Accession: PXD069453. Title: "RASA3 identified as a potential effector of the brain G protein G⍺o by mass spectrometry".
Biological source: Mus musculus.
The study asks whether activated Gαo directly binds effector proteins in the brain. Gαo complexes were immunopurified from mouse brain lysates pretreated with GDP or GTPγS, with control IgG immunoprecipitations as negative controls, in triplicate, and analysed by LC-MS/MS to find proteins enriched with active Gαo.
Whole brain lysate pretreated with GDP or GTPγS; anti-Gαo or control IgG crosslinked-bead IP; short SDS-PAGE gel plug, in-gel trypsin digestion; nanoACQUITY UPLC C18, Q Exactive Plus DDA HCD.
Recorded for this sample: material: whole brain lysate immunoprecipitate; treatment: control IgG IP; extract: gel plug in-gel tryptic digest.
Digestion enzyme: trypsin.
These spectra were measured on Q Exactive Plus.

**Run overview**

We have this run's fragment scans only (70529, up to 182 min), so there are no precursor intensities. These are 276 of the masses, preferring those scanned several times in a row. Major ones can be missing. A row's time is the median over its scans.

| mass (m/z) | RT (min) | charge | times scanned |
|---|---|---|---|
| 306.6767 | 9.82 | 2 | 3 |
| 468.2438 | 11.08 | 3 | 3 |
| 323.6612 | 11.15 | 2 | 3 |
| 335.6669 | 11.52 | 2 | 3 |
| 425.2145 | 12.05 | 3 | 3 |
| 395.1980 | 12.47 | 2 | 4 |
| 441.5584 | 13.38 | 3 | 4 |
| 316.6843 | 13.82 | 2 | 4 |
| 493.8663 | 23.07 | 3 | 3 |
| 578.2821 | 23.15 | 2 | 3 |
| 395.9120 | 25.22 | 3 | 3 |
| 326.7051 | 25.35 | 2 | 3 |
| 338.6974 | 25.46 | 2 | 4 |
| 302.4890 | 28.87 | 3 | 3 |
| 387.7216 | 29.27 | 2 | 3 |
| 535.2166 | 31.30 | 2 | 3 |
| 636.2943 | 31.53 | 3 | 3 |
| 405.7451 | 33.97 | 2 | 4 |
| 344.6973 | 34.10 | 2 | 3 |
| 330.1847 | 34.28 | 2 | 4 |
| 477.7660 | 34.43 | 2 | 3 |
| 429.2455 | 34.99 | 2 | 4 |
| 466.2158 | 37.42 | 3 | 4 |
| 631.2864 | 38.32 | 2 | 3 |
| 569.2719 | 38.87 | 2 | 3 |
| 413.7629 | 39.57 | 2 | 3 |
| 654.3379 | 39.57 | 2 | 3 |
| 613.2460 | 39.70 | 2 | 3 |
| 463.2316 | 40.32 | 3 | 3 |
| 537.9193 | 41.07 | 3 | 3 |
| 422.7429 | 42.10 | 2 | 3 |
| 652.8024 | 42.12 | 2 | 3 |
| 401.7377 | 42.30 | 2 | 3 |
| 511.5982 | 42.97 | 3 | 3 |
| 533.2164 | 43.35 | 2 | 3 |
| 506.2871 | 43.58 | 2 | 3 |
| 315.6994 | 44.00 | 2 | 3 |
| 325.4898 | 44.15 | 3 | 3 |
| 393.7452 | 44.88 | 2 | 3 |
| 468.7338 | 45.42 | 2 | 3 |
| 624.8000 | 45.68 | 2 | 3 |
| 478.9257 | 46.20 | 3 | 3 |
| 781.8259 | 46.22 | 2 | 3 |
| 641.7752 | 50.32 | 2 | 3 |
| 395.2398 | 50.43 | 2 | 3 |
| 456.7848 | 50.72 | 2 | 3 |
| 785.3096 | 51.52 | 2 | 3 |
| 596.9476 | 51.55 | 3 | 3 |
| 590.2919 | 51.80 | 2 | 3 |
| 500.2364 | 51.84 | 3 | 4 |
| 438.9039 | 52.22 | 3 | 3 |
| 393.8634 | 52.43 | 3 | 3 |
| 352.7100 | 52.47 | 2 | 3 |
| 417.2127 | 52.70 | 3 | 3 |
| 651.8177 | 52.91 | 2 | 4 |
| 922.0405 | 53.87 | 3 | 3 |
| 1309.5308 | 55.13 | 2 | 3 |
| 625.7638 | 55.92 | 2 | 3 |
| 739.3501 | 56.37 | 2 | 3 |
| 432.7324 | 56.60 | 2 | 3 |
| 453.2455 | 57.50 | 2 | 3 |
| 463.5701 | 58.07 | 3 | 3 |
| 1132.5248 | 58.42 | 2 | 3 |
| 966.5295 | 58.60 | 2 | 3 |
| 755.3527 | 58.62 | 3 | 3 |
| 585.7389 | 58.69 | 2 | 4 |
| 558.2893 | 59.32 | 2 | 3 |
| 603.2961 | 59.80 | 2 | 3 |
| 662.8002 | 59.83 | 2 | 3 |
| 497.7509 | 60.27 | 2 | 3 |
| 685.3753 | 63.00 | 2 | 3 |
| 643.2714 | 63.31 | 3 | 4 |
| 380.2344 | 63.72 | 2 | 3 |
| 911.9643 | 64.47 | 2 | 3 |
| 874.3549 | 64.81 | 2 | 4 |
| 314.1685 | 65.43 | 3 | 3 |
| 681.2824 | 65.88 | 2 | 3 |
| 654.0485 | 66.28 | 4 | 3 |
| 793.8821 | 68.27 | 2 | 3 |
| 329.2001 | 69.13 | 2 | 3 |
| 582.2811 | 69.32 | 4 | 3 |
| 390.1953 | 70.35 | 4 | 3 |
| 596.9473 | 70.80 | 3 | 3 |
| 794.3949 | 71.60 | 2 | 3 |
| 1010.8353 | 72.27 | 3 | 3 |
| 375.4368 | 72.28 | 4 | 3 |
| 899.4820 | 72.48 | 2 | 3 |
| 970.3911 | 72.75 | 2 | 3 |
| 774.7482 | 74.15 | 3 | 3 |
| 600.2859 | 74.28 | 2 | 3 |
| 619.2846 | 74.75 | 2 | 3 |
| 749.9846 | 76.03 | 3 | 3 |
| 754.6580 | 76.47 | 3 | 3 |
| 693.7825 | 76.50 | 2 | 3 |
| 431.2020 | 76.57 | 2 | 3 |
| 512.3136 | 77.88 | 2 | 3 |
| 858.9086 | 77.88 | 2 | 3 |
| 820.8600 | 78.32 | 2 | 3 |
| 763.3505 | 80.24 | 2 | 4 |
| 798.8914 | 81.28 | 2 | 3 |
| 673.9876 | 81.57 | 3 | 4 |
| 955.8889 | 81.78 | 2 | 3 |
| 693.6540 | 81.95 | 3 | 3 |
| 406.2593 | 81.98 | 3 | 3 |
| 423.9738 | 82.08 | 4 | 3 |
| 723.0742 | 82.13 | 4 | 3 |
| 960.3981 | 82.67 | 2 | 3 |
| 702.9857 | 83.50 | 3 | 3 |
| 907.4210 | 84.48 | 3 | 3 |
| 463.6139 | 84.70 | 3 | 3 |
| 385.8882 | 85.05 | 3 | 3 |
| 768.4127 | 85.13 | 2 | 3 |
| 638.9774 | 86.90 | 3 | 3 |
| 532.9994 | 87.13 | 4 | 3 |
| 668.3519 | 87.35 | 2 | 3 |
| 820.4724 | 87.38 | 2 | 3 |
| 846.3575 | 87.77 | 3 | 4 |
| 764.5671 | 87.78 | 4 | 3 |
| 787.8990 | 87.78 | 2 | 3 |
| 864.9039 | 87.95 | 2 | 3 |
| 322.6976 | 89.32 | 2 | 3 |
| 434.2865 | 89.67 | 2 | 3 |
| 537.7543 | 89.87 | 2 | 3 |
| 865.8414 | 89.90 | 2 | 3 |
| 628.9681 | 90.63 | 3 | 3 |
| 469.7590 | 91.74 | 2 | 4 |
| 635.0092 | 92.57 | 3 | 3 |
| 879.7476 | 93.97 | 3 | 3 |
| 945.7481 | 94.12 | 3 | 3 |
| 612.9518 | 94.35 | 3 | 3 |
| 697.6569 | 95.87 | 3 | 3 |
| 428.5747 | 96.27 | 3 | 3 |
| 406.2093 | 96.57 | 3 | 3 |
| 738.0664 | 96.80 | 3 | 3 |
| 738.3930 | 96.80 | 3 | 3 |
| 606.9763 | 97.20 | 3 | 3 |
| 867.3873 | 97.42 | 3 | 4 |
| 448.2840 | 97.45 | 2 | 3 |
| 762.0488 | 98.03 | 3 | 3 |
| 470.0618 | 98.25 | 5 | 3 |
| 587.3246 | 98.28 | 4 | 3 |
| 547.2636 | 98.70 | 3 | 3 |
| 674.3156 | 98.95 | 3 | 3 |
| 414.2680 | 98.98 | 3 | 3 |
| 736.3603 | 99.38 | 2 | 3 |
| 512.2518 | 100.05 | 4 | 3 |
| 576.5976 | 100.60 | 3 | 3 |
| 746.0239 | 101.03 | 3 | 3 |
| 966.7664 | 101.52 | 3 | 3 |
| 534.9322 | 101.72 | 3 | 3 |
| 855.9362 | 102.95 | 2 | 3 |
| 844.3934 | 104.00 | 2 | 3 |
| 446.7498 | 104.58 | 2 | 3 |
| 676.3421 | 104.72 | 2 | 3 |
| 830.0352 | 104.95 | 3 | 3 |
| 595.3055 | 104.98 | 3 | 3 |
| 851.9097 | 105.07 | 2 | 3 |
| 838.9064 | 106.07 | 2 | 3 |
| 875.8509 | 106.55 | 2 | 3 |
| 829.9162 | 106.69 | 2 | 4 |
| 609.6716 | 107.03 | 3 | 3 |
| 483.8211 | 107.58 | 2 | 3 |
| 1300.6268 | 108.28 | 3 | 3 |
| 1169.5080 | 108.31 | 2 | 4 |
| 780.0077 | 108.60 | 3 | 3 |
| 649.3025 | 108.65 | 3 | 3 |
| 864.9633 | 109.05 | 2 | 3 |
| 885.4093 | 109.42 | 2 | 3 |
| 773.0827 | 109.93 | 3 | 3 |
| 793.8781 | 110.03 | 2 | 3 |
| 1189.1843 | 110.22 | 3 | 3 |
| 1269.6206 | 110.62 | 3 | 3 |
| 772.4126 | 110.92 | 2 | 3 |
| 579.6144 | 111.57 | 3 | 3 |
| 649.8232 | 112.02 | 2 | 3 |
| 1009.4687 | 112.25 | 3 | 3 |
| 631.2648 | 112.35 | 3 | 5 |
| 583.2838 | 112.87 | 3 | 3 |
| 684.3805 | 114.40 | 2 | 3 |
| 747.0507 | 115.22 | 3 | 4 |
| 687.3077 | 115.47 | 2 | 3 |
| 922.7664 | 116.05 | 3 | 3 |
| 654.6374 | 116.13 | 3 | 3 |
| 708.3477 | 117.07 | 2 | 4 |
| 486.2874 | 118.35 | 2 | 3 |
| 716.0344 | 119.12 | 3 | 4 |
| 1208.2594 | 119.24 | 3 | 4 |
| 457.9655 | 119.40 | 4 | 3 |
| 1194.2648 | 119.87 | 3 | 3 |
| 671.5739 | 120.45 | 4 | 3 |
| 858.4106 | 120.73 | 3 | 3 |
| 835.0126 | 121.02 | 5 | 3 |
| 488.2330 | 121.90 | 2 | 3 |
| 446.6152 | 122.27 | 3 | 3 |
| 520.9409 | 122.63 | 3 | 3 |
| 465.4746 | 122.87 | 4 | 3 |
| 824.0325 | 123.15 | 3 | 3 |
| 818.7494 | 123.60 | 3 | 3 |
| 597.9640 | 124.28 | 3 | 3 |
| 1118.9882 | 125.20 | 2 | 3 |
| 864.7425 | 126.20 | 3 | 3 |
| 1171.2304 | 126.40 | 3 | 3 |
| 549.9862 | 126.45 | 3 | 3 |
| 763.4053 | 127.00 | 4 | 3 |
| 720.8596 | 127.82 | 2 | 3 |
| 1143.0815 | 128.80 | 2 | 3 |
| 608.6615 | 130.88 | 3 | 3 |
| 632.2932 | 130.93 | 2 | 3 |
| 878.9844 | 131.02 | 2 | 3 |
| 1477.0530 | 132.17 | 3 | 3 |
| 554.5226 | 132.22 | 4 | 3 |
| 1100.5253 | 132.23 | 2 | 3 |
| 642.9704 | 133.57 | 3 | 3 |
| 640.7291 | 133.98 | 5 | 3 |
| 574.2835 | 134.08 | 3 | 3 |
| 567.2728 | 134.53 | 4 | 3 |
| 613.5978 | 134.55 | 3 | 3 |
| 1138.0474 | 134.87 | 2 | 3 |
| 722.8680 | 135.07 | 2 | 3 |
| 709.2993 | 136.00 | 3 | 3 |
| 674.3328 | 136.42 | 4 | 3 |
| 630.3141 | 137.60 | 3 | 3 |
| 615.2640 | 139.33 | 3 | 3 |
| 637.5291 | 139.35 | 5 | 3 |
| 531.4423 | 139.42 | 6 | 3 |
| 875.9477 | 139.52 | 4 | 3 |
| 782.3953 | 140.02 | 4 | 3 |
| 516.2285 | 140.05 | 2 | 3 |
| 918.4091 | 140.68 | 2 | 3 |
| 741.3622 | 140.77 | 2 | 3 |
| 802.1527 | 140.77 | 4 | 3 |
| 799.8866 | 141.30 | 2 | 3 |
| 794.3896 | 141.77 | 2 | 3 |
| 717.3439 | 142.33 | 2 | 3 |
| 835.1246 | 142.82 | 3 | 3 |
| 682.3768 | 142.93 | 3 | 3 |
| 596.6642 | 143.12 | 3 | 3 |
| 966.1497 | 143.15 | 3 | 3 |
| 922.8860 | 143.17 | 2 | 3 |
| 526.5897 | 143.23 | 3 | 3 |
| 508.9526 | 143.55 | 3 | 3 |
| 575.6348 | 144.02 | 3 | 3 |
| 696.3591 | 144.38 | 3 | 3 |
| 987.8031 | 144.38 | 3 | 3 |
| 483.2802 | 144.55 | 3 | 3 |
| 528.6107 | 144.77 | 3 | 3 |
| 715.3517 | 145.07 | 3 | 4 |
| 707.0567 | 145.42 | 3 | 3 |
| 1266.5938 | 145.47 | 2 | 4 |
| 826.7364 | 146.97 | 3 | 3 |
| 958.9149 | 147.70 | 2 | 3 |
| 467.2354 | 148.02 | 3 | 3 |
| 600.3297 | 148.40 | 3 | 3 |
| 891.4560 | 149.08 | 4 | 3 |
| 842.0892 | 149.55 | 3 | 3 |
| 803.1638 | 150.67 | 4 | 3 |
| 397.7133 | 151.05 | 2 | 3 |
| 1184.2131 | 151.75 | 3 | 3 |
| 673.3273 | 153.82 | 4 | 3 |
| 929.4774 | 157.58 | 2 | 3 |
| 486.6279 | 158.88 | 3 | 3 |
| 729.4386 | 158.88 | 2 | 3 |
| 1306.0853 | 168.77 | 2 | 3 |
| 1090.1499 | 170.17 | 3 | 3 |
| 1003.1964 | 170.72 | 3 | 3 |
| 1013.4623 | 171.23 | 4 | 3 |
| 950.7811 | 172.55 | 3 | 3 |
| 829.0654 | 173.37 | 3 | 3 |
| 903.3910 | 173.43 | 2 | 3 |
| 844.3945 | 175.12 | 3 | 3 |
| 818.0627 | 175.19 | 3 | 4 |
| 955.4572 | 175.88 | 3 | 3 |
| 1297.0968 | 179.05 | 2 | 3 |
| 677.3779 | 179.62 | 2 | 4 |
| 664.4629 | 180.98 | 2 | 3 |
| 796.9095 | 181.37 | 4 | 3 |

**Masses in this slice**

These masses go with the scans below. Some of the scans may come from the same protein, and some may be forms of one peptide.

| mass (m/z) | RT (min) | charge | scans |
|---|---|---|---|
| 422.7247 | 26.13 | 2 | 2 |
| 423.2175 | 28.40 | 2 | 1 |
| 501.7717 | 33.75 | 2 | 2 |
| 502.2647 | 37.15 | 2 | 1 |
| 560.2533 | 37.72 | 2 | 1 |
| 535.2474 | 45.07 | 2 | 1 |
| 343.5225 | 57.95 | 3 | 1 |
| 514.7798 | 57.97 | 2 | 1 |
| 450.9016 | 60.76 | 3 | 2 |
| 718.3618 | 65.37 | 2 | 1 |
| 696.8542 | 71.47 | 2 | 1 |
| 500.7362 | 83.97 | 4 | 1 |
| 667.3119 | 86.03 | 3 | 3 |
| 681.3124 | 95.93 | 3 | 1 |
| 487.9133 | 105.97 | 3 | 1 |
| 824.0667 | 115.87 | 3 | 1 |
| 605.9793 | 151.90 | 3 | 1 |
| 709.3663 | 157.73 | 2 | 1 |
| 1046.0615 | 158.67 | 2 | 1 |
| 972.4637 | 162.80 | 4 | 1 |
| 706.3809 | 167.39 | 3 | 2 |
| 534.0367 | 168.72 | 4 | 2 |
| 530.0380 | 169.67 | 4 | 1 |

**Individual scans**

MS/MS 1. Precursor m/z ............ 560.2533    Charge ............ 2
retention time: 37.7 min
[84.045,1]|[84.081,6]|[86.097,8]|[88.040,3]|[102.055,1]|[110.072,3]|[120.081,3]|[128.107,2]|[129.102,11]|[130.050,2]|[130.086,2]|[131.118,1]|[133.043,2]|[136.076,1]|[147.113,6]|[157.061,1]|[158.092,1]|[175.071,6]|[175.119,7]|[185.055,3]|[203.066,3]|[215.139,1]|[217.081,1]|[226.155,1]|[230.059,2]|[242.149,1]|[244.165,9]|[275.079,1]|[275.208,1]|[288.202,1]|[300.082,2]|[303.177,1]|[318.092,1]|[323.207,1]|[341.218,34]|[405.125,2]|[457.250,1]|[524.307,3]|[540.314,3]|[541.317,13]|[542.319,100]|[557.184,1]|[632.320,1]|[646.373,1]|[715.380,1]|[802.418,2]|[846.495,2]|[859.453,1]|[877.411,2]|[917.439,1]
Putative peptide: DSDSC(cam)TIPPK
Match confidence: firm, 99%
Other possibilities: -
What each peak is: 84.081 immonium K-17, 86.097 immonium L/I, 88.040 a1, 129.102 y1-18, 130.086 y1-17, 133.043 immonium C(cam), 147.113 y1, 175.071 a2, 185.055 b2-18, 203.066 b2, 226.155 y2-18, 244.165 y2, 300.082 b3-18, 318.092 b3, 323.207 y3-18, 341.218 y3, 405.125 b4, 715.380 y6, 802.418 y7, 917.439 y8

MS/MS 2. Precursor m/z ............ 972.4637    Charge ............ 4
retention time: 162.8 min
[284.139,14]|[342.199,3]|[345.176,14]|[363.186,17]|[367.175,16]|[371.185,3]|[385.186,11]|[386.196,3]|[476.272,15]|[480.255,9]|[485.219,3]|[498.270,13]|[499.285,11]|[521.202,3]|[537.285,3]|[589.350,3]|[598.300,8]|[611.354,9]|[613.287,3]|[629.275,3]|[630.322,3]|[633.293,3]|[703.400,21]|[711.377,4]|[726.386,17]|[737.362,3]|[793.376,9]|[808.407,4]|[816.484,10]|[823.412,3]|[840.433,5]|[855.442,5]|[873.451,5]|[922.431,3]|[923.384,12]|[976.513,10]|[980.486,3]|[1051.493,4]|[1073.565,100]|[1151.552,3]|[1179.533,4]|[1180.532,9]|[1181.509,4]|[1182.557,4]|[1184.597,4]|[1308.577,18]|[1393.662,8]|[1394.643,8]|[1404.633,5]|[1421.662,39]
Putative peptide: LEQEEYMKEQIPWTLIDFYDNQPC(cam)INLIESK
Match confidence: good, 90%
Other possibilities: -
What each peak is: 284.139 int. PW, 345.176 y3-18, 363.186 y3, 367.175 int. PWT-18, 371.185 b3, 385.186 int. PWT, 476.272 y4, 480.255 y8-17^2, 485.219 int. PC(cam)IN, 498.270 int. IPWT, 499.285 int. KEQI, 521.202 int. YDNQ, 537.285 y9^2, 589.350 y5, 598.300 int. PC(cam)INL, 611.354 int. PWTLI, 629.275 b5, 703.400 y6, 726.386 int. PWTLID, 816.484 y7, 923.384 b7, 976.513 y8, 1051.493 b8, 1073.565 y9, 1180.532 b9, 1184.597 y10-17, 1308.577 b10, 1393.662 a11, 1404.633 b11-17, 1421.662 b11

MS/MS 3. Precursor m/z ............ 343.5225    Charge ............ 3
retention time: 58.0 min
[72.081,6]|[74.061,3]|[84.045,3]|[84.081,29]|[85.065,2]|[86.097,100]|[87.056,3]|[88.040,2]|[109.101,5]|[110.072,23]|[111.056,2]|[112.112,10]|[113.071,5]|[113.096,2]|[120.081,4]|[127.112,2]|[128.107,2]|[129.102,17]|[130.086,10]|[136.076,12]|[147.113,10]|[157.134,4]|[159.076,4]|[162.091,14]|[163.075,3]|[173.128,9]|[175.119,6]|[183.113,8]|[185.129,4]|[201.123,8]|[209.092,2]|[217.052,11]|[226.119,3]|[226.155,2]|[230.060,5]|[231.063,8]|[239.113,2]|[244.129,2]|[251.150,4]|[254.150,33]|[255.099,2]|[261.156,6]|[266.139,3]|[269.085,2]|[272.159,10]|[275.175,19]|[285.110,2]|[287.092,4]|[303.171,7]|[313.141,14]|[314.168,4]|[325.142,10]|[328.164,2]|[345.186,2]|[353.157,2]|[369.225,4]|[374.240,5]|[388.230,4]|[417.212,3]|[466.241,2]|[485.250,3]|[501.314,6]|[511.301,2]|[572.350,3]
Putative peptide: (+26)-LYNTHLNK
Match confidence: fair, 75%
Other possibilities: -
What each peak is: 74.061 y1^2, 84.081 immonium K-17, 86.097 immonium L/I, 87.056 immonium N, 110.072 immonium H, 112.112 a1, 129.102 y1-18, 130.086 y1-17, 136.076 immonium Y, 147.113 y1, 239.113 int. TH, 244.129 y2-17, 251.150 int. HL, 261.156 y2, 275.175 a2, 303.171 b2, 328.164 b5^2, 353.157 int. NTH, 374.240 y3, 417.212 b3, 466.241 int. NTHL, 511.301 y4

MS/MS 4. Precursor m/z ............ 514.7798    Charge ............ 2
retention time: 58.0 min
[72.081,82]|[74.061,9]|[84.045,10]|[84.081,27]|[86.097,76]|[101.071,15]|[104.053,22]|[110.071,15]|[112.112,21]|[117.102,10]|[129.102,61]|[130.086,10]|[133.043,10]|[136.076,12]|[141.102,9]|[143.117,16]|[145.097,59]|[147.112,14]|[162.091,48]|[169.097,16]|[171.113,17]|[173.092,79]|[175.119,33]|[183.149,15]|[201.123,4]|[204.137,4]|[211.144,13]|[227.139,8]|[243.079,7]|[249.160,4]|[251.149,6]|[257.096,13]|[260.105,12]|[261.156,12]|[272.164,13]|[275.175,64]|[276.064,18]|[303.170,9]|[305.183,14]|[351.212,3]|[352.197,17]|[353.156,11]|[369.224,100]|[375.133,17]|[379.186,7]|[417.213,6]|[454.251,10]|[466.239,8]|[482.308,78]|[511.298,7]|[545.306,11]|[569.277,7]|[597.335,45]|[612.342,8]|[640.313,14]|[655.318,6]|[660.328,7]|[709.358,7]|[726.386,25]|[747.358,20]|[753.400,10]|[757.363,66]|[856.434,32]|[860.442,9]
Putative peptide: (+26)-LYNTHLNK
Match confidence: fair, 70%
Other possibilities: -
What each peak is: 74.061 immonium T, 84.081 immonium K-17, 86.097 immonium L/I, 110.071 immonium H, 112.112 a1, 129.102 y1-18, 130.086 y1-17, 136.076 immonium Y, 147.112 y1, 261.156 y2, 275.175 a2, 303.170 b2, 352.197 int. THL, 353.156 int. NTH, 417.213 b3, 466.239 int. NTHL, 511.298 y4, 612.342 y5, 655.318 b5, 709.358 y6-17, 726.386 y6

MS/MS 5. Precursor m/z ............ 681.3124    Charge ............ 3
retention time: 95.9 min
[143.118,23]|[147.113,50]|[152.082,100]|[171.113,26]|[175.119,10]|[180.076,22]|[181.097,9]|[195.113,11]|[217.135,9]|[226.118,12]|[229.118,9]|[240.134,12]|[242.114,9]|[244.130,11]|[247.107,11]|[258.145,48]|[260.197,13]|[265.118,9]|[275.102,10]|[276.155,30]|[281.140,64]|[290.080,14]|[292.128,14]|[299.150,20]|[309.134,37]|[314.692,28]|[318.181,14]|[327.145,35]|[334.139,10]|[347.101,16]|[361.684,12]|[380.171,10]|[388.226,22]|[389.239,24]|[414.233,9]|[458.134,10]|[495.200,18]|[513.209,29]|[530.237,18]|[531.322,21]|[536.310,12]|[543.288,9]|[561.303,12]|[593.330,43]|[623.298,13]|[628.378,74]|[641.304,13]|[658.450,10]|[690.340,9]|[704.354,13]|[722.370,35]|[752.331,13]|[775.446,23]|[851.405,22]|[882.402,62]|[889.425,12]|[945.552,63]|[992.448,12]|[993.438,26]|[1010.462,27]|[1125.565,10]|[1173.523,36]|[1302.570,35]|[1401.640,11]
Putative peptide: (ac)-HFADKVEYQC(cam)EGFLEK
Match confidence: good, 90%
Other possibilities: -
What each peak is: 147.113 y1, 152.082 a1, 180.076 b1, 229.118 int. VE, 244.130 int. DK, 258.145 y2-18, 276.155 y2, 290.080 int. C(cam)E, 292.128 int. YQ, 299.150 a2, 309.134 b2-18, 318.181 int. GFL, 327.145 b2, 334.139 int. FAD, 347.101 int. C(cam)EG, 380.171 b3-18, 389.239 y3, 414.233 int. ADKV, 495.200 b4-18, 513.209 b4, 536.310 y4, 593.330 y5, 623.298 b5-18, 641.304 b5, 704.354 y6-18, 722.370 y6, 851.405 b7-18, 882.402 y7, 992.448 y8-18, 993.438 y8-17, 1010.462 y8, 1173.523 y9, 1302.570 y10, 1401.640 y11

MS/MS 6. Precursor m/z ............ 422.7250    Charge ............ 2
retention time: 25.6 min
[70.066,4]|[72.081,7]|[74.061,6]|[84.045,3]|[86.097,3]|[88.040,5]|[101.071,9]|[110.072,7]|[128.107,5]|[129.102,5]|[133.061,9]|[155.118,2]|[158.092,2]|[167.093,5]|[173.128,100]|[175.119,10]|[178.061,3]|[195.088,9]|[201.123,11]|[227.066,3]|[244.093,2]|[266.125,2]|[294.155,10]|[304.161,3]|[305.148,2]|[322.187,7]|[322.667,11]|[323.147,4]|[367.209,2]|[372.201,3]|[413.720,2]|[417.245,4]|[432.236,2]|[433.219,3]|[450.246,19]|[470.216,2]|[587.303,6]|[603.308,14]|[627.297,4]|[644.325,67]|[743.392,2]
Putative peptide: TVGHQFR
Match confidence: firm, 99%
Other possibilities: -
What each peak is: 72.081 immonium V, 74.061 a1, 84.045 immonium Q-17, 101.071 immonium Q, 110.072 immonium H, 158.092 y1-17, 167.093 int. GH-28, 173.128 a2, 175.119 y1, 195.088 int. GH, 201.123 b2, 266.125 int. HQ, 294.155 y4^2, 322.187 y2, 322.667 y5^2, 323.147 int. GHQ, 372.201 y6^2, 413.720 parent-18^2, 432.236 y3-18, 433.219 y3-17, 450.246 y3, 470.216 int. GHQF, 587.303 y4, 627.297 y5-17, 644.325 y5, 743.392 y6

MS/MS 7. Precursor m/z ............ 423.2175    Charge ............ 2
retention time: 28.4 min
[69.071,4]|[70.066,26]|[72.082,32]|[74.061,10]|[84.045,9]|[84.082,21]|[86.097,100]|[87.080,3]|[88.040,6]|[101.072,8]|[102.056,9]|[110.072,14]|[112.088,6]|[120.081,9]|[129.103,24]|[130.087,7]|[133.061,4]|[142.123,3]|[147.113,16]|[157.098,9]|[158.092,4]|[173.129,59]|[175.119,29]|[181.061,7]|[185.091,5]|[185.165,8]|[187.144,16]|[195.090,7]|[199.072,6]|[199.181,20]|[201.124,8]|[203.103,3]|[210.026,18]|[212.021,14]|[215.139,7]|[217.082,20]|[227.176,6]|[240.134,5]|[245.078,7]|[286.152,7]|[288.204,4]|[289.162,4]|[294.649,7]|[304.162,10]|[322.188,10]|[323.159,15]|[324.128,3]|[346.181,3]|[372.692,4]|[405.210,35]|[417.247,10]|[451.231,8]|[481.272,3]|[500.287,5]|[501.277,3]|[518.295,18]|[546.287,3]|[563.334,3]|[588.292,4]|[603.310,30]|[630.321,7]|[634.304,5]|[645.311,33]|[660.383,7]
Relative to scan 6, the neutral mass is about 0.98 Da heavier. The peaks in common include scan 6's b2, y1 and y2. Moved by the same mass, divided by the ion's charge: scan 6's y3 to 451.231, y4 to 588.292, y4^2 to 294.649, y5 to 645.311, y5^2 to 323.159.
Putative peptide: TVGHQ(deam)FR
Match confidence: firm, 99%
Other possibilities: -
What each peak is: 72.082 immonium V, 74.061 a1, 110.072 immonium H, 112.088 immonium R-17, 120.081 immonium F, 158.092 y1-17, 173.129 a2, 175.119 y1, 201.124 b2, 240.134 b3-18, 294.649 y4^2, 322.188 y2, 323.159 y5^2, 324.128 int. GHQ(deam), 372.692 y6^2, 451.231 y3, 588.292 y4, 645.311 y5

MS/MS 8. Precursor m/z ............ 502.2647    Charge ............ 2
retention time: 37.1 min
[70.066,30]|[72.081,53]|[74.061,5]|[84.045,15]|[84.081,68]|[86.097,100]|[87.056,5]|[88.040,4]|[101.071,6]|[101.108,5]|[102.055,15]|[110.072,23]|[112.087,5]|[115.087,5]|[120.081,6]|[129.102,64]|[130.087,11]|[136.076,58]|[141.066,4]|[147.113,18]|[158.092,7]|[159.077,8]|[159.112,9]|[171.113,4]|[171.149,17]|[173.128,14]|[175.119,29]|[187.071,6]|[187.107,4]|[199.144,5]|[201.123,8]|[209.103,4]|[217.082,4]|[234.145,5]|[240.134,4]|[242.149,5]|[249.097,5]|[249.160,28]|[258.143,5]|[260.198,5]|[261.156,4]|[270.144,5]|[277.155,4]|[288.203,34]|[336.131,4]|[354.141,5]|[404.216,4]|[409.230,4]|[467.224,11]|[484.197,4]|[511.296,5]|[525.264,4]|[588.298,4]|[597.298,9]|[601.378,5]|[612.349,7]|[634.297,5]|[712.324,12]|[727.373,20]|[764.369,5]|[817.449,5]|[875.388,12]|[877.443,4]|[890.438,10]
Putative peptide: LYN(deam)THLNK
Match confidence: good, 90%
Other possibilities: -
What each peak is: 74.061 immonium T, 84.081 immonium K-17, 86.097 immonium L/I, 87.056 immonium N, 101.108 immonium K, 110.072 immonium H, 129.102 y1-18, 130.087 y1-17, 136.076 immonium Y, 147.113 y1, 249.160 a2, 261.156 y2, 277.155 b2, 336.131 int. N(deam)TH-18, 354.141 int. N(deam)TH, 467.224 int. N(deam)THL, 511.296 y4, 612.349 y5, 727.373 y6, 890.438 y7

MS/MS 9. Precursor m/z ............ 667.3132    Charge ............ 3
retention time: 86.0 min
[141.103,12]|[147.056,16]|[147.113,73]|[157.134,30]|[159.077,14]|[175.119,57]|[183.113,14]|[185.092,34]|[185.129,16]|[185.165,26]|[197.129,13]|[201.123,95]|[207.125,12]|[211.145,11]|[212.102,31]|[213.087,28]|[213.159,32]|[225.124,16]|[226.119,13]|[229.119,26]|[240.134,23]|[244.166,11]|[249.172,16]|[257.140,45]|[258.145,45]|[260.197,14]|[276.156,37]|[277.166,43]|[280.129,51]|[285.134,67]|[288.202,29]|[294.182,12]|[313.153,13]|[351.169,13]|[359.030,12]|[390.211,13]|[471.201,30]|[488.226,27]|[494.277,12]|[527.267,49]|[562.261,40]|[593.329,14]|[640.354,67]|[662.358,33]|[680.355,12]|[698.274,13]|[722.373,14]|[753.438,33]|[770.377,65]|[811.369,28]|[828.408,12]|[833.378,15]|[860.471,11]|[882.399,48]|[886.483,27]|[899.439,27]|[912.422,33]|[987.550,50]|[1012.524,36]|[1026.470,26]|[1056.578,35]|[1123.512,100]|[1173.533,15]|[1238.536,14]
Compared with scan 5, this peptide measures about 42.00 Da lighter. The peaks in common include that scan's y1, y2, y5, y6, y7 and y9. Shifted by that mass: that scan's b4 to 471.201.
Putative peptide: HFADKVEYQC(cam)EGFLEK
Match confidence: firm, 99%
Other possibilities: -
What each peak is: 147.113 y1, 257.140 a2, 258.145 y2-18, 276.156 y2, 285.134 b2, 471.201 b4, 593.329 y5, 680.355 b6-18, 722.373 y6, 882.399 y7, 1173.533 y9

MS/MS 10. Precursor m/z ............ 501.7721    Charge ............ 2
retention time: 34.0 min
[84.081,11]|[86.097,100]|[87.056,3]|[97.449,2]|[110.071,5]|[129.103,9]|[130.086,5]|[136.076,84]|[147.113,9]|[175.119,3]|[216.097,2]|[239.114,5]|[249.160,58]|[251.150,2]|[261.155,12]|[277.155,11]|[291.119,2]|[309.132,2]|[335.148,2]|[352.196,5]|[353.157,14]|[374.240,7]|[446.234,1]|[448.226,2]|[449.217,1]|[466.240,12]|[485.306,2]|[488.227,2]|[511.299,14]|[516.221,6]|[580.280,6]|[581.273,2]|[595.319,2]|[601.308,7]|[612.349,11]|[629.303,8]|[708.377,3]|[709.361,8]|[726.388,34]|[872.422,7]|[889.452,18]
Compared with scan 8, the neutral mass is about 0.99 Da lighter. The peaks in common include that scan's b2, y1, y2, y4 and y5. Shifted by that mass: scan 8's y6 to 726.388, y7 to 889.452.
Putative peptide: LYNTHLNK
Match confidence: firm, 99%
Other possibilities: -
What each peak is: 84.081 immonium K-17, 86.097 immonium L/I, 87.056 immonium N, 110.071 immonium H, 129.103 y1-18, 130.086 y1-17, 136.076 immonium Y, 147.113 y1, 216.097 int. NT, 239.114 int. TH, 249.160 a2, 251.150 int. HL, 261.155 y2, 277.155 b2, 335.148 int. NTH-18, 352.196 int. THL, 353.157 int. NTH, 374.240 y3, 466.240 int. NTHL, 511.299 y4, 516.221 int. YNTH, 595.319 y5-17, 601.308 a5, 612.349 y5, 629.303 b5, 708.377 y6-18, 709.361 y6-17, 726.388 y6, 872.422 y7-17, 889.452 y7

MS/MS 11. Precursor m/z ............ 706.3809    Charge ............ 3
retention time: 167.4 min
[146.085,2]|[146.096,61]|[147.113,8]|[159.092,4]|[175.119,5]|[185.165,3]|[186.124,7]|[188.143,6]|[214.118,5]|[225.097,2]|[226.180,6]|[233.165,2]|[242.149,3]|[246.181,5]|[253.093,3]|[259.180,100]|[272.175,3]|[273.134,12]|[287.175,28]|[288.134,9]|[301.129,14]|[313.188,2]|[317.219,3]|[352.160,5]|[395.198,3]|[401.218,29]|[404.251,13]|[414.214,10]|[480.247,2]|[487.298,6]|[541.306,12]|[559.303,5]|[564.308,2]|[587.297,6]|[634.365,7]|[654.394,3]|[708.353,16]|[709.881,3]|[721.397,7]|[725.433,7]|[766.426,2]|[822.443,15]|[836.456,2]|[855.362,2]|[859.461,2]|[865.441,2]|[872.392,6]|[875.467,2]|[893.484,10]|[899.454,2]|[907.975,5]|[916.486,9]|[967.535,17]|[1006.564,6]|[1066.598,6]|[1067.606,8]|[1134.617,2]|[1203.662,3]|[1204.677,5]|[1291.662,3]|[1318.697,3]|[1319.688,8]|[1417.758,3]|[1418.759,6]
Putative peptide: (+26)-LFNWIVDHVNQALHSAVK
Match confidence: good, 90%
Other possibilities: -
What each peak is: 147.113 y1, 159.092 immonium W, 186.124 int. VN-28, 214.118 int. VN, 225.097 int. HS, 246.181 y2, 253.093 int. DH, 259.180 a2, 273.134 int. NW-28, 287.175 b2, 301.129 int. NW, 313.188 int. QAL, 317.219 y3, 352.160 int. VDH, 401.218 b3, 404.251 y4, 414.214 int. NWI, 541.306 y5, 559.303 a4, 587.297 b4, 654.394 y6, 725.433 y7, 836.456 y8-17, 967.535 y9, 1066.598 y10, 1203.662 y11, 1318.697 y12, 1417.758 y13

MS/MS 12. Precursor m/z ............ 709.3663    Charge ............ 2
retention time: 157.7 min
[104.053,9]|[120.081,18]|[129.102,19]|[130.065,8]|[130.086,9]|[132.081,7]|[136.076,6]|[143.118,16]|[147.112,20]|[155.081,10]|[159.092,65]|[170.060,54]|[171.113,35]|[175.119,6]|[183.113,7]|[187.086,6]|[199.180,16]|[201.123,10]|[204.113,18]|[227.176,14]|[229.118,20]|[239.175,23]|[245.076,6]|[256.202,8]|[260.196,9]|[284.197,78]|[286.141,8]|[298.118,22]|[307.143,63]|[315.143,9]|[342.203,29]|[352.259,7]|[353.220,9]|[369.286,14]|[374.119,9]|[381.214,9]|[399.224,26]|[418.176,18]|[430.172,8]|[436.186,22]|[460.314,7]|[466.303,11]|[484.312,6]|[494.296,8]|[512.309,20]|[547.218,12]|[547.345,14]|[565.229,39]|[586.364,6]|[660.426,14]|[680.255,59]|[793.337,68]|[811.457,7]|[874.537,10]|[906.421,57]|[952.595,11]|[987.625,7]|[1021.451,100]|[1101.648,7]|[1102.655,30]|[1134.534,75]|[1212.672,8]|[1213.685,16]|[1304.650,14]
Putative peptide: LGILDLLDEEC(cam)K
Match confidence: firm, 99%
Other possibilities: -
What each peak is: 129.102 y1-18, 130.086 y1-17, 143.118 a2, 147.112 y1, 171.113 b2, 199.180 int. IL-28, 201.123 int. LD-28, 227.176 int. IL, 229.118 int. LD, 245.076 int. DE, 256.202 a3, 284.197 b3, 307.143 y2, 342.203 int. ILD, 374.119 int. DEE, 399.224 int. GILD, 418.176 y3-18, 436.186 y3, 484.312 a5, 494.296 b5-18, 512.309 b5, 547.218 y4-18, 565.229 y4, 680.255 y5, 793.337 y6, 906.421 y7, 1021.451 y8, 1134.534 y9, 1304.650 y11

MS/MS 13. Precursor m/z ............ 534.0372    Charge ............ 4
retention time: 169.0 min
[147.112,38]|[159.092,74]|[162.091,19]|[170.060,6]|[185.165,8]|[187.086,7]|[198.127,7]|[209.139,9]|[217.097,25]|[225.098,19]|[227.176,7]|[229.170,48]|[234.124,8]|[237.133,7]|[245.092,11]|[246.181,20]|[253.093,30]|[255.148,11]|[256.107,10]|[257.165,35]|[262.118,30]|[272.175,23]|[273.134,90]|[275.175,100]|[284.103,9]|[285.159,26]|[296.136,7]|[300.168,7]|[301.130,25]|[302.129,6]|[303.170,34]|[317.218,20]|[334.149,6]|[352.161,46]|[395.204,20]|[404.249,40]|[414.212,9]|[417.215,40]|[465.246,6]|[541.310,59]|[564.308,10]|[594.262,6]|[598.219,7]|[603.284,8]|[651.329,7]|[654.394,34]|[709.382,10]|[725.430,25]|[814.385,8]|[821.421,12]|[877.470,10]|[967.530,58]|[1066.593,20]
Relative to scan 11, this peptide measures about 16.00 Da heavier. Recurring here: scan 11's y2, y3, y4, y5, y6, y7, y9 and y10. Moved by the same mass: scan 11's b2 to 303.170, b3 to 417.215, b4 to 603.284.
Putative peptide: (ac)-LFNWIVDHVNQALHSAVK
Match confidence: good, 90%
Other possibilities: -
What each peak is: 147.112 y1, 159.092 immonium W, 209.139 int. HV-28, 225.098 int. HS, 234.124 int. FN-28, 237.133 int. HV, 246.181 y2, 253.093 int. DH, 262.118 int. FN, 272.175 int. WI-28, 273.134 int. NW-28, 275.175 a2, 285.159 b2-18, 296.136 int. HSA, 300.168 int. WI, 301.130 int. NW, 303.170 b2, 317.218 y3, 352.161 int. VDH, 395.204 int. HSAV, 404.249 y4, 414.212 int. NWI, 417.215 b3, 465.246 int. IVDH, 541.310 y5, 603.284 b4, 651.329 y12-17^2, 654.394 y6, 709.382 y13^2, 725.430 y7, 967.530 y9, 1066.593 y10

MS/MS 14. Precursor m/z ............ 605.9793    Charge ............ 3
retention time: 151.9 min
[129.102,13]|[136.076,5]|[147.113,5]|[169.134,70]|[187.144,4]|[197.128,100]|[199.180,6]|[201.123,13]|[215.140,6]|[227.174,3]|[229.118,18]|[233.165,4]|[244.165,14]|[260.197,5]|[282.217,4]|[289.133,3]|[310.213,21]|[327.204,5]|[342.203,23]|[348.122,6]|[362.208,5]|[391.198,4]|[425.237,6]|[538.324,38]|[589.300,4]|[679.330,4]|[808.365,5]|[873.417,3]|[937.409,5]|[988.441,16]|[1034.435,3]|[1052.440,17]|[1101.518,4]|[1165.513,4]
Putative peptide: (+26)-LGILDLLDEEC(cam)KM(ox)PK
Match confidence: good, 90%
Other possibilities: -
What each peak is: 129.102 y1-18, 147.113 y1, 169.134 a2, 197.128 b2, 199.180 int. IL-28, 201.123 int. LD-28, 227.174 int. IL, 229.118 int. LD, 244.165 y2, 282.217 a3, 289.133 int. C(cam)K, 310.213 b3, 327.204 y3-64, 342.203 int. ILD, 391.198 y3, 538.324 b5, 679.330 y5, 808.365 y6, 873.417 y7-64, 937.409 y7, 988.441 y8-64, 1034.435 y8-18, 1052.440 y8, 1101.518 y9-64, 1165.513 y9

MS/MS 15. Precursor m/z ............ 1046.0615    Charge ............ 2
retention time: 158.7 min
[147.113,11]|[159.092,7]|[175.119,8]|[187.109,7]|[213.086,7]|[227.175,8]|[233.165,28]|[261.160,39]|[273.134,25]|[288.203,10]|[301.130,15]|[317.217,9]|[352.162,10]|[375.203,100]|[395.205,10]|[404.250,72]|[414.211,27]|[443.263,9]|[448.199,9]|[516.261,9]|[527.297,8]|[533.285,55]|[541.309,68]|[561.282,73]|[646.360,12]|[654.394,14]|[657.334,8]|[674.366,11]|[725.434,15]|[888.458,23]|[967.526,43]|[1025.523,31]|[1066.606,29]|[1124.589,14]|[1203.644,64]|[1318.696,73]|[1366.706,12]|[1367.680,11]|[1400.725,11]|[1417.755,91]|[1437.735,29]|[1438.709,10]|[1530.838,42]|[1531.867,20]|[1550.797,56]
Against scan 11, the neutral mass is about 26.01 Da lighter. The peaks in common include that scan's y5, y6, y7, y9, y10, y11, y12 and y13. Shifted by that mass: that scan's b2 to 261.160, b3 to 375.203, b4 to 561.282.
Putative peptide: LFNWIVDHVNQALHSAVK
Match confidence: firm, 99%
Other possibilities: -
What each peak is: 147.113 y1, 159.092 immonium W, 233.165 a2, 261.160 b2, 273.134 int. NW-28, 301.130 int. NW, 317.217 y3, 352.162 int. VDH, 375.203 b3, 395.205 int. HSAV, 404.250 y4, 414.211 int. NWI, 448.199 int. FNW, 533.285 a4, 541.309 y5, 561.282 b4, 654.394 y6, 657.334 b5-17, 674.366 b5, 725.434 y7, 888.458 b7, 967.526 y9, 1025.523 b8, 1066.606 y10, 1124.589 b9, 1203.644 y11, 1318.696 y12, 1366.706 b11, 1400.725 y13-17, 1417.755 y13, 1437.735 b12, 1530.838 y14, 1550.797 b13

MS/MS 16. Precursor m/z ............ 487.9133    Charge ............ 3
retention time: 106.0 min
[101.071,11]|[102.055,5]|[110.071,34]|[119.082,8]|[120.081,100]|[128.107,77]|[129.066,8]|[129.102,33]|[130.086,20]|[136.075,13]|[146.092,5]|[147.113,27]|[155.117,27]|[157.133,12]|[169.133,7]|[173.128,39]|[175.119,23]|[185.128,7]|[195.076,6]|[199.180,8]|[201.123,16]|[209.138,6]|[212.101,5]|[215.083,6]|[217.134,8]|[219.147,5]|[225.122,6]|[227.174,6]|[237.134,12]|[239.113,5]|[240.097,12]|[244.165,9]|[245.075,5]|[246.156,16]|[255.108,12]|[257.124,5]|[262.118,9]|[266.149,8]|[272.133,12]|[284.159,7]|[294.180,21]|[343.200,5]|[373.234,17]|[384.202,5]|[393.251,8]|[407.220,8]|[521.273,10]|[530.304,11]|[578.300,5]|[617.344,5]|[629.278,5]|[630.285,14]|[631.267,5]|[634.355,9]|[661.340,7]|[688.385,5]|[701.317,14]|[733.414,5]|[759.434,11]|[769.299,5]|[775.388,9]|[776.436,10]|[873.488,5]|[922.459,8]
Putative peptide: (ac)-LQQQFNMHVFK
Match confidence: good, 85%
Other possibilities: -
What each peak is: 101.071 immonium Q, 110.071 immonium H, 120.081 immonium F, 128.107 a1, 129.102 y1-18, 130.086 y1-17, 147.113 y1, 266.149 b2-18, 284.159 b2, 294.180 y2, 384.202 int. HVF, 393.251 y3, 530.304 y4, 661.340 y5, 775.388 y6, 922.459 y7

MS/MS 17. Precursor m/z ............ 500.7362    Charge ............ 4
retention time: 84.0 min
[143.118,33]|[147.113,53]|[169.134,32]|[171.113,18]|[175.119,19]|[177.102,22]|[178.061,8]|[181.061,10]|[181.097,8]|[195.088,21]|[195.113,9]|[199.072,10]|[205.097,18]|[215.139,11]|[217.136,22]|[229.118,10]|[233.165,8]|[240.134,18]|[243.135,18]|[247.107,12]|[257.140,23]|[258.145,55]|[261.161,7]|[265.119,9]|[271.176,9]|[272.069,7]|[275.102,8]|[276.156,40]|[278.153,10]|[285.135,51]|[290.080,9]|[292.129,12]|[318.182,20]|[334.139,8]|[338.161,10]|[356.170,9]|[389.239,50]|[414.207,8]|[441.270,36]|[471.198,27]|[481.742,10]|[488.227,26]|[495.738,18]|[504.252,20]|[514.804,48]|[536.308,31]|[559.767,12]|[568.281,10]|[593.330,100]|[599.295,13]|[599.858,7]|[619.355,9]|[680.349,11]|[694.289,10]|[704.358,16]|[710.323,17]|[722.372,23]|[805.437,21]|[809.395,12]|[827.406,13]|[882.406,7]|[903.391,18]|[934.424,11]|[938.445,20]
Same neutral mass as scan 9, in a different charge state, but 2 min earlier. The peaks in common include that scan's b2, b4, y1, y2, y5, y6 and y7.
Putative peptide: HFADKVEYQC(cam)EGFLEK
Match confidence: firm, 99%
Other possibilities: -
What each peak is: 147.113 y1, 177.102 int. GF-28, 205.097 int. GF, 215.139 int. LE-28, 229.118 int. VE, 233.165 int. FL-28, 243.135 int. LE, 257.140 a2, 258.145 y2-18, 261.161 int. FL, 272.069 int. C(cam)E-18, 276.156 y2, 285.135 b2, 290.080 int. C(cam)E, 292.129 int. YQ, 318.182 int. GFL, 334.139 int. FAD, 338.161 b3-18, 356.170 b3, 389.239 y3, 414.207 b7^2, 471.198 b4, 495.738 b8^2, 536.308 y4, 559.767 b9^2, 593.330 y5, 599.295 b5, 680.349 b6-18, 704.358 y6-18, 722.372 y6, 809.395 b7-18, 827.406 b7, 882.406 y7

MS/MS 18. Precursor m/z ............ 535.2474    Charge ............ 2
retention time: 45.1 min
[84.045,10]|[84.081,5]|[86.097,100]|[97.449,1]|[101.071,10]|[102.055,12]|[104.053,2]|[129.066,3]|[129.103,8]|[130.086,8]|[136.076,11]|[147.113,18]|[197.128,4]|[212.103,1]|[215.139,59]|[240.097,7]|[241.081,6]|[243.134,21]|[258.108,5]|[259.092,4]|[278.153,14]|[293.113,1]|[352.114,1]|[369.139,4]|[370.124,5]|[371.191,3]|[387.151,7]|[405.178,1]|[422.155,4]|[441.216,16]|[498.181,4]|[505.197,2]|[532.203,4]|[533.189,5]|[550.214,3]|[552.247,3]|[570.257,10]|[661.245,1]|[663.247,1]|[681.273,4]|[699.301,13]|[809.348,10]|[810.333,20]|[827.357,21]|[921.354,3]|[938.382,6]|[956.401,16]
Putative peptide: LEQEEYMK
Match confidence: firm, 99%
Other possibilities: -
What each peak is: 84.045 immonium E-18, 84.081 immonium K-17, 86.097 immonium L/I, 101.071 immonium Q, 102.055 immonium E, 104.053 immonium M, 129.103 y1-18, 130.086 y1-17, 136.076 immonium Y, 147.113 y1, 215.139 a2, 240.097 int. EQ-18, 241.081 int. EE-18, 243.134 b2, 258.108 int. EQ, 259.092 int. EE, 278.153 y2, 293.113 int. EY, 369.139 int. EQE-18, 371.191 b3, 387.151 int. EQE, 405.178 y6-18^2, 422.155 int. EEY, 441.216 y3, 550.214 int. QEEY, 552.247 y4-18, 570.257 y4, 699.301 y5, 809.348 y6-18, 810.333 y6-17, 827.357 y6, 938.382 y7-18, 956.401 y7

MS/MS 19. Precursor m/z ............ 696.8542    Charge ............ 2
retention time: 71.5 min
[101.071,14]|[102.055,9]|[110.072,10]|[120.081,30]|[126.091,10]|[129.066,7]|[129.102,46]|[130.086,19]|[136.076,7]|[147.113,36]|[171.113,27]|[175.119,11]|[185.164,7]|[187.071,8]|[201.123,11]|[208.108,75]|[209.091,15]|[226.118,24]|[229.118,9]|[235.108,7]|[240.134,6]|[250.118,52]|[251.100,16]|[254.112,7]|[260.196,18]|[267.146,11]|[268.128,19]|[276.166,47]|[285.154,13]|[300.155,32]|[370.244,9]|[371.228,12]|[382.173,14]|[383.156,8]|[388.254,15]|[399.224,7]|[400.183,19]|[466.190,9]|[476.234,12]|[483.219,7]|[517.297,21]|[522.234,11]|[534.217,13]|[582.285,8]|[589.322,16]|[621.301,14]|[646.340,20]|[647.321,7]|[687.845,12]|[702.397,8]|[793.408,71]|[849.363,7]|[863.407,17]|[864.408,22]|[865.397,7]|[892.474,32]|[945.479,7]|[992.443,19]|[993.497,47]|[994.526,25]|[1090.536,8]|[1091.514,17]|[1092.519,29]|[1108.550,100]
Putative peptide: (ac)-NKDTVFEEQIK
Match confidence: good, 85%
Other possibilities: -
What each peak is: 101.071 immonium Q, 102.055 immonium E, 120.081 immonium F, 129.066 a1, 129.102 y1-18, 130.086 y1-17, 147.113 y1, 201.123 int. TV, 260.196 y2, 267.146 b2-18, 268.128 b2-17, 285.154 b2, 370.244 y3-18, 371.228 y3-17, 382.173 b3-18, 383.156 b3-17, 388.254 y3, 400.183 b3, 483.219 b4-18, 517.297 y4, 534.217 int. FEEQ, 582.285 b5-18, 646.340 y5, 687.845 parent-18^2, 793.408 y6, 892.474 y7, 1090.536 y9-18, 1091.514 y9-17, 1108.550 y9

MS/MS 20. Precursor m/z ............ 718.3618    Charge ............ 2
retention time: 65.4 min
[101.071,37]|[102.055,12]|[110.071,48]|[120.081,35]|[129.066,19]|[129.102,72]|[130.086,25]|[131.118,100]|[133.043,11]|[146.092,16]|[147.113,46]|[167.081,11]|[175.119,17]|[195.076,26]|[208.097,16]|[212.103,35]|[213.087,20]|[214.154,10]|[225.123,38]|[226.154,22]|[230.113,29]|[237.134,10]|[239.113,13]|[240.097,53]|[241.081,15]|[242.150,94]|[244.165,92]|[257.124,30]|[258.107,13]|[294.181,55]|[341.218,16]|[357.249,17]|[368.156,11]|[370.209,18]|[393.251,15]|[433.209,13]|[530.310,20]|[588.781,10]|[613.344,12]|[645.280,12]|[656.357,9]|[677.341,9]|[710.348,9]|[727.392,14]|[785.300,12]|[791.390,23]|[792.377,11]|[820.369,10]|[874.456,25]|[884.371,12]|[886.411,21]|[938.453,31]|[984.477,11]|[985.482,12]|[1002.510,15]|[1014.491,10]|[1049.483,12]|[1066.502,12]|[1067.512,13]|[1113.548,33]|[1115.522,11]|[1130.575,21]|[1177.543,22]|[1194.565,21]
Relative to scan 16, this peptide measures about 26.01 Da lighter. Recurring here: that scan's y1, y2, y3 and y4.
Putative peptide: LQQQFNM(ox)HVFK
Match confidence: firm, 99%
Other possibilities: -
What each peak is: 101.071 immonium Q, 110.071 immonium H, 120.081 immonium F, 129.102 y1-18, 130.086 y1-17, 147.113 y1, 214.154 a2, 225.123 b2-17, 242.150 b2, 294.181 y2, 370.209 b3, 393.251 y3, 530.310 y4, 613.344 y5-64, 677.341 y5, 727.392 y6-64, 791.390 y6, 874.456 y7-64, 938.453 y7, 1002.510 y8-64, 1049.483 y8-17, 1066.502 y8, 1067.512 y8 M+1, 1130.575 y9-64, 1177.543 y9-17, 1194.565 y9

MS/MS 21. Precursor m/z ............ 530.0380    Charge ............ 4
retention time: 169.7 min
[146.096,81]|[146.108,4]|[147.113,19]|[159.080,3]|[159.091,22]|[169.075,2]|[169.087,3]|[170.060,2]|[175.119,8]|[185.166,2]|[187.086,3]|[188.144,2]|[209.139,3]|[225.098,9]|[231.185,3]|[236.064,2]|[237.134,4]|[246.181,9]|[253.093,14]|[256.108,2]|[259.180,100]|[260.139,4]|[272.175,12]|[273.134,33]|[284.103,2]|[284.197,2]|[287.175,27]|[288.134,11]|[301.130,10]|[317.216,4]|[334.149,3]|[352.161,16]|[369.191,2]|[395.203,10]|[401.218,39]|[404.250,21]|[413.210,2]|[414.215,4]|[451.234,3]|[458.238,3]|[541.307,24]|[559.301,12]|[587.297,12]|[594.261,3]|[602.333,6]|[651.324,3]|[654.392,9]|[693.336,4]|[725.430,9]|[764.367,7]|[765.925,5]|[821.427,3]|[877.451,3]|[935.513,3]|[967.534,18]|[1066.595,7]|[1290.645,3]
Same neutral mass as scan 11, in a different charge state, but 2 min later. The peaks in common include that scan's y2, y3, y4, y5, y6, y7, y9 and y10.
Putative peptide: (+26)-LFNWIVDHVNQALHSAVK
Match confidence: good, 90%
Other possibilities: -
What each peak is: 147.113 y1, 159.091 immonium W, 209.139 int. HV-28, 225.098 int. HS, 237.134 int. HV, 246.181 y2, 253.093 int. DH, 259.180 a2, 273.134 int. NW-28, 287.175 b2, 301.130 int. NW, 317.216 y3, 352.161 int. VDH, 395.203 int. HSAV, 401.218 b3, 404.250 y4, 414.215 int. NWI, 541.307 y5, 559.301 a4, 587.297 b4, 602.333 y11^2, 654.392 y6, 725.430 y7, 765.925 y14^2, 967.534 y9, 1066.595 y10

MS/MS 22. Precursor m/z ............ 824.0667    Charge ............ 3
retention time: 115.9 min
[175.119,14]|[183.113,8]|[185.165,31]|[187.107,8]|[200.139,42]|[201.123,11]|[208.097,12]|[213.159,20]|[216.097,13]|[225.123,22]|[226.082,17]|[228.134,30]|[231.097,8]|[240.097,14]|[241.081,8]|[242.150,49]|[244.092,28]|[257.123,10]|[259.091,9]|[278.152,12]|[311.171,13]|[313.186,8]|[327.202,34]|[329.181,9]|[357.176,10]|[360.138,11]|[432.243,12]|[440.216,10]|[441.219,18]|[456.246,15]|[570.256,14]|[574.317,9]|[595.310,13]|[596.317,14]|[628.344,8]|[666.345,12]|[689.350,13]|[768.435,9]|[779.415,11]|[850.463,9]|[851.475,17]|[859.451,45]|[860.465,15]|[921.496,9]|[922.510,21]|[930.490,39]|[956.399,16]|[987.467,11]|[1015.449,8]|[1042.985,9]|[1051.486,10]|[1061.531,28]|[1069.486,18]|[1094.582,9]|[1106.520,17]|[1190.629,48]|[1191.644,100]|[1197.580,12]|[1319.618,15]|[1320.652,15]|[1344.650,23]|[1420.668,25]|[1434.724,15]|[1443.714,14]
Relative to scan 18, the neutral mass is about 1400.70 Da heavier. Shared peaks include scan 18's y2, y3, y4 and y7.
Putative peptide: LQQQFNMHVFKLEQEEYMK
Match confidence: firm, 99%
Other possibilities: -
What each peak is: 225.123 b2-17, 242.150 b2, 278.152 y2, 441.219 y3, 570.256 y4, 956.399 y7, 1069.486 y8, 1106.520 y17-17^2, 1197.580 y9, 1344.650 y10, 1443.714 y11
Likely co-fragmented peptide: VINEPTAAALAYGLDK (2+), giving 213.159 b2, 327.202 b3, 432.243 y4, 456.246 b4, 595.310 y5, 666.345 y6, 850.463 y8, 921.496 y9

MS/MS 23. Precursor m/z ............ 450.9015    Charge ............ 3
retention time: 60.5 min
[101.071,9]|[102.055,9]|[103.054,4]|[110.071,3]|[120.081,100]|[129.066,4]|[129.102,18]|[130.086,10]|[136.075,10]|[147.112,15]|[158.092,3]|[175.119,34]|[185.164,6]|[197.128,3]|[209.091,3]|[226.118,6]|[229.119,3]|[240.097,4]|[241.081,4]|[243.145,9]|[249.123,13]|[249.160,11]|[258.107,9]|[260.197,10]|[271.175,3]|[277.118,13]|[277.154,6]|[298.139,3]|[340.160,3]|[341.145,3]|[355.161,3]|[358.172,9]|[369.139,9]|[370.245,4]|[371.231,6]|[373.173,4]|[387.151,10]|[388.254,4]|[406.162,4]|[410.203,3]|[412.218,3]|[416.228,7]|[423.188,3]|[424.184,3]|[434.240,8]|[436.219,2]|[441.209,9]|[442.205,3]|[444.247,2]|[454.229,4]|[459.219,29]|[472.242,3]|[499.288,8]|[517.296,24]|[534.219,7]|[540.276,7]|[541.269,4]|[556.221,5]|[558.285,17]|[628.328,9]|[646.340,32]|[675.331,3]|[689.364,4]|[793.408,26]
Relative to scan 19, the neutral mass is about 42.01 Da lighter. Shared peaks include scan 19's y1, y2, y3, y4, y5 and y6. Moved by the same mass: that scan's b2 to 243.145, b3 to 358.172.
Putative peptide: NKDTVFEEQIK
Match confidence: firm, 99%
Other possibilities: -
What each peak is: 101.071 immonium Q, 102.055 immonium E, 120.081 immonium F, 129.102 y1-18, 130.086 y1-17, 147.112 y1, 226.118 b2-17, 240.097 int. EQ-18, 243.145 b2, 249.123 int. FE-28, 258.107 int. EQ, 260.197 y2, 277.118 int. FE, 340.160 b3-18, 341.145 b3-17, 358.172 b3, 369.139 int. EEQ-18, 370.245 y3-18, 371.231 y3-17, 387.151 int. EEQ, 388.254 y3, 406.162 int. FEE, 441.209 b4-18, 444.247 int. KDTV, 459.219 b4, 499.288 y4-18, 517.296 y4, 534.219 int. FEEQ, 540.276 b5-18, 558.285 b5, 628.328 y5-18, 646.340 y5, 793.408 y6

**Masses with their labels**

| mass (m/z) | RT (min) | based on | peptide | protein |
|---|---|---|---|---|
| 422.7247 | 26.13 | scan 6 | TVGHQFR | Myo5a |
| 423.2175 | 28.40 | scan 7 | TVGHQ(deam)FR | Myo5a |
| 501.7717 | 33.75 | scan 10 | LYNTHLNK | Myo5a |
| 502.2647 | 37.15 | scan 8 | LYN(deam)THLNK | Myo5a |
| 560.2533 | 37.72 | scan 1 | DSDSC(cam)TIPPK | Myo5a |
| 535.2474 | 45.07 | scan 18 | LEQEEYMK | Myo5a (or a close relative) |
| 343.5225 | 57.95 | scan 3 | (+26)-LYNTHLNK (uncertain) | Myo5a, if the peptide is right |
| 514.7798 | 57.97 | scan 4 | (+26)-LYNTHLNK (uncertain) | Myo5a, if the peptide is right |
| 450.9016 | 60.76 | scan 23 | NKDTVFEEQIK | Myo5a |
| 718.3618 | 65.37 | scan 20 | LQQQFNM(ox)HVFK | Myo5a |
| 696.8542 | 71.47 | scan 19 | (ac)-NKDTVFEEQIK | Myo5a |
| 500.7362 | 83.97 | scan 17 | HFADKVEYQC(cam)EGFLEK | Myo5a |
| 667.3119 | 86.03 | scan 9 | HFADKVEYQC(cam)EGFLEK | Myo5a |
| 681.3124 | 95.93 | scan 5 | (ac)-HFADKVEYQC(cam)EGFLEK | Myo5a |
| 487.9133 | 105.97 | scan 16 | (ac)-LQQQFNMHVFK | Myo5a |
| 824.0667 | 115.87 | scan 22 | LQQQFNMHVFKLEQEEYMK | Myo5a |
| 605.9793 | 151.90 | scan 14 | (+26)-LGILDLLDEEC(cam)KM(ox)PK | Myo5a |
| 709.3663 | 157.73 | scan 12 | LGILDLLDEEC(cam)K | Myo5a (or a close relative) |
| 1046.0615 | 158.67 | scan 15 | LFNWIVDHVNQALHSAVK | Myo5a |
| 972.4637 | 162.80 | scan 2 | LEQEEYMKEQIPWTLIDFYDNQPC(cam)INLIESK | Myo5a |
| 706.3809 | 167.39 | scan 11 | (+26)-LFNWIVDHVNQALHSAVK | Myo5a |
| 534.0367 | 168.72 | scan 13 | (ac)-LFNWIVDHVNQALHSAVK | Myo5a |
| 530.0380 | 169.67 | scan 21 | (+26)-LFNWIVDHVNQALHSAVK | Myo5a |

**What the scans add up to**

- Scans 1, 2, 5, 6, 7, 8, 9, 10, 11, 12, 13, 14, 15, 16, 17, 18, 19, 20, 21, 22 and 23: 12 peptides of Unconventional myosin-Va (Myo5a, Q99104). These scans cover residues 344-353, 411-428, 461-517, 527-534, 552-578 and 634-640 of its 1853 residues. 2 of the peptides could also come from a close relative. Scans 3 and 4 may belong here too.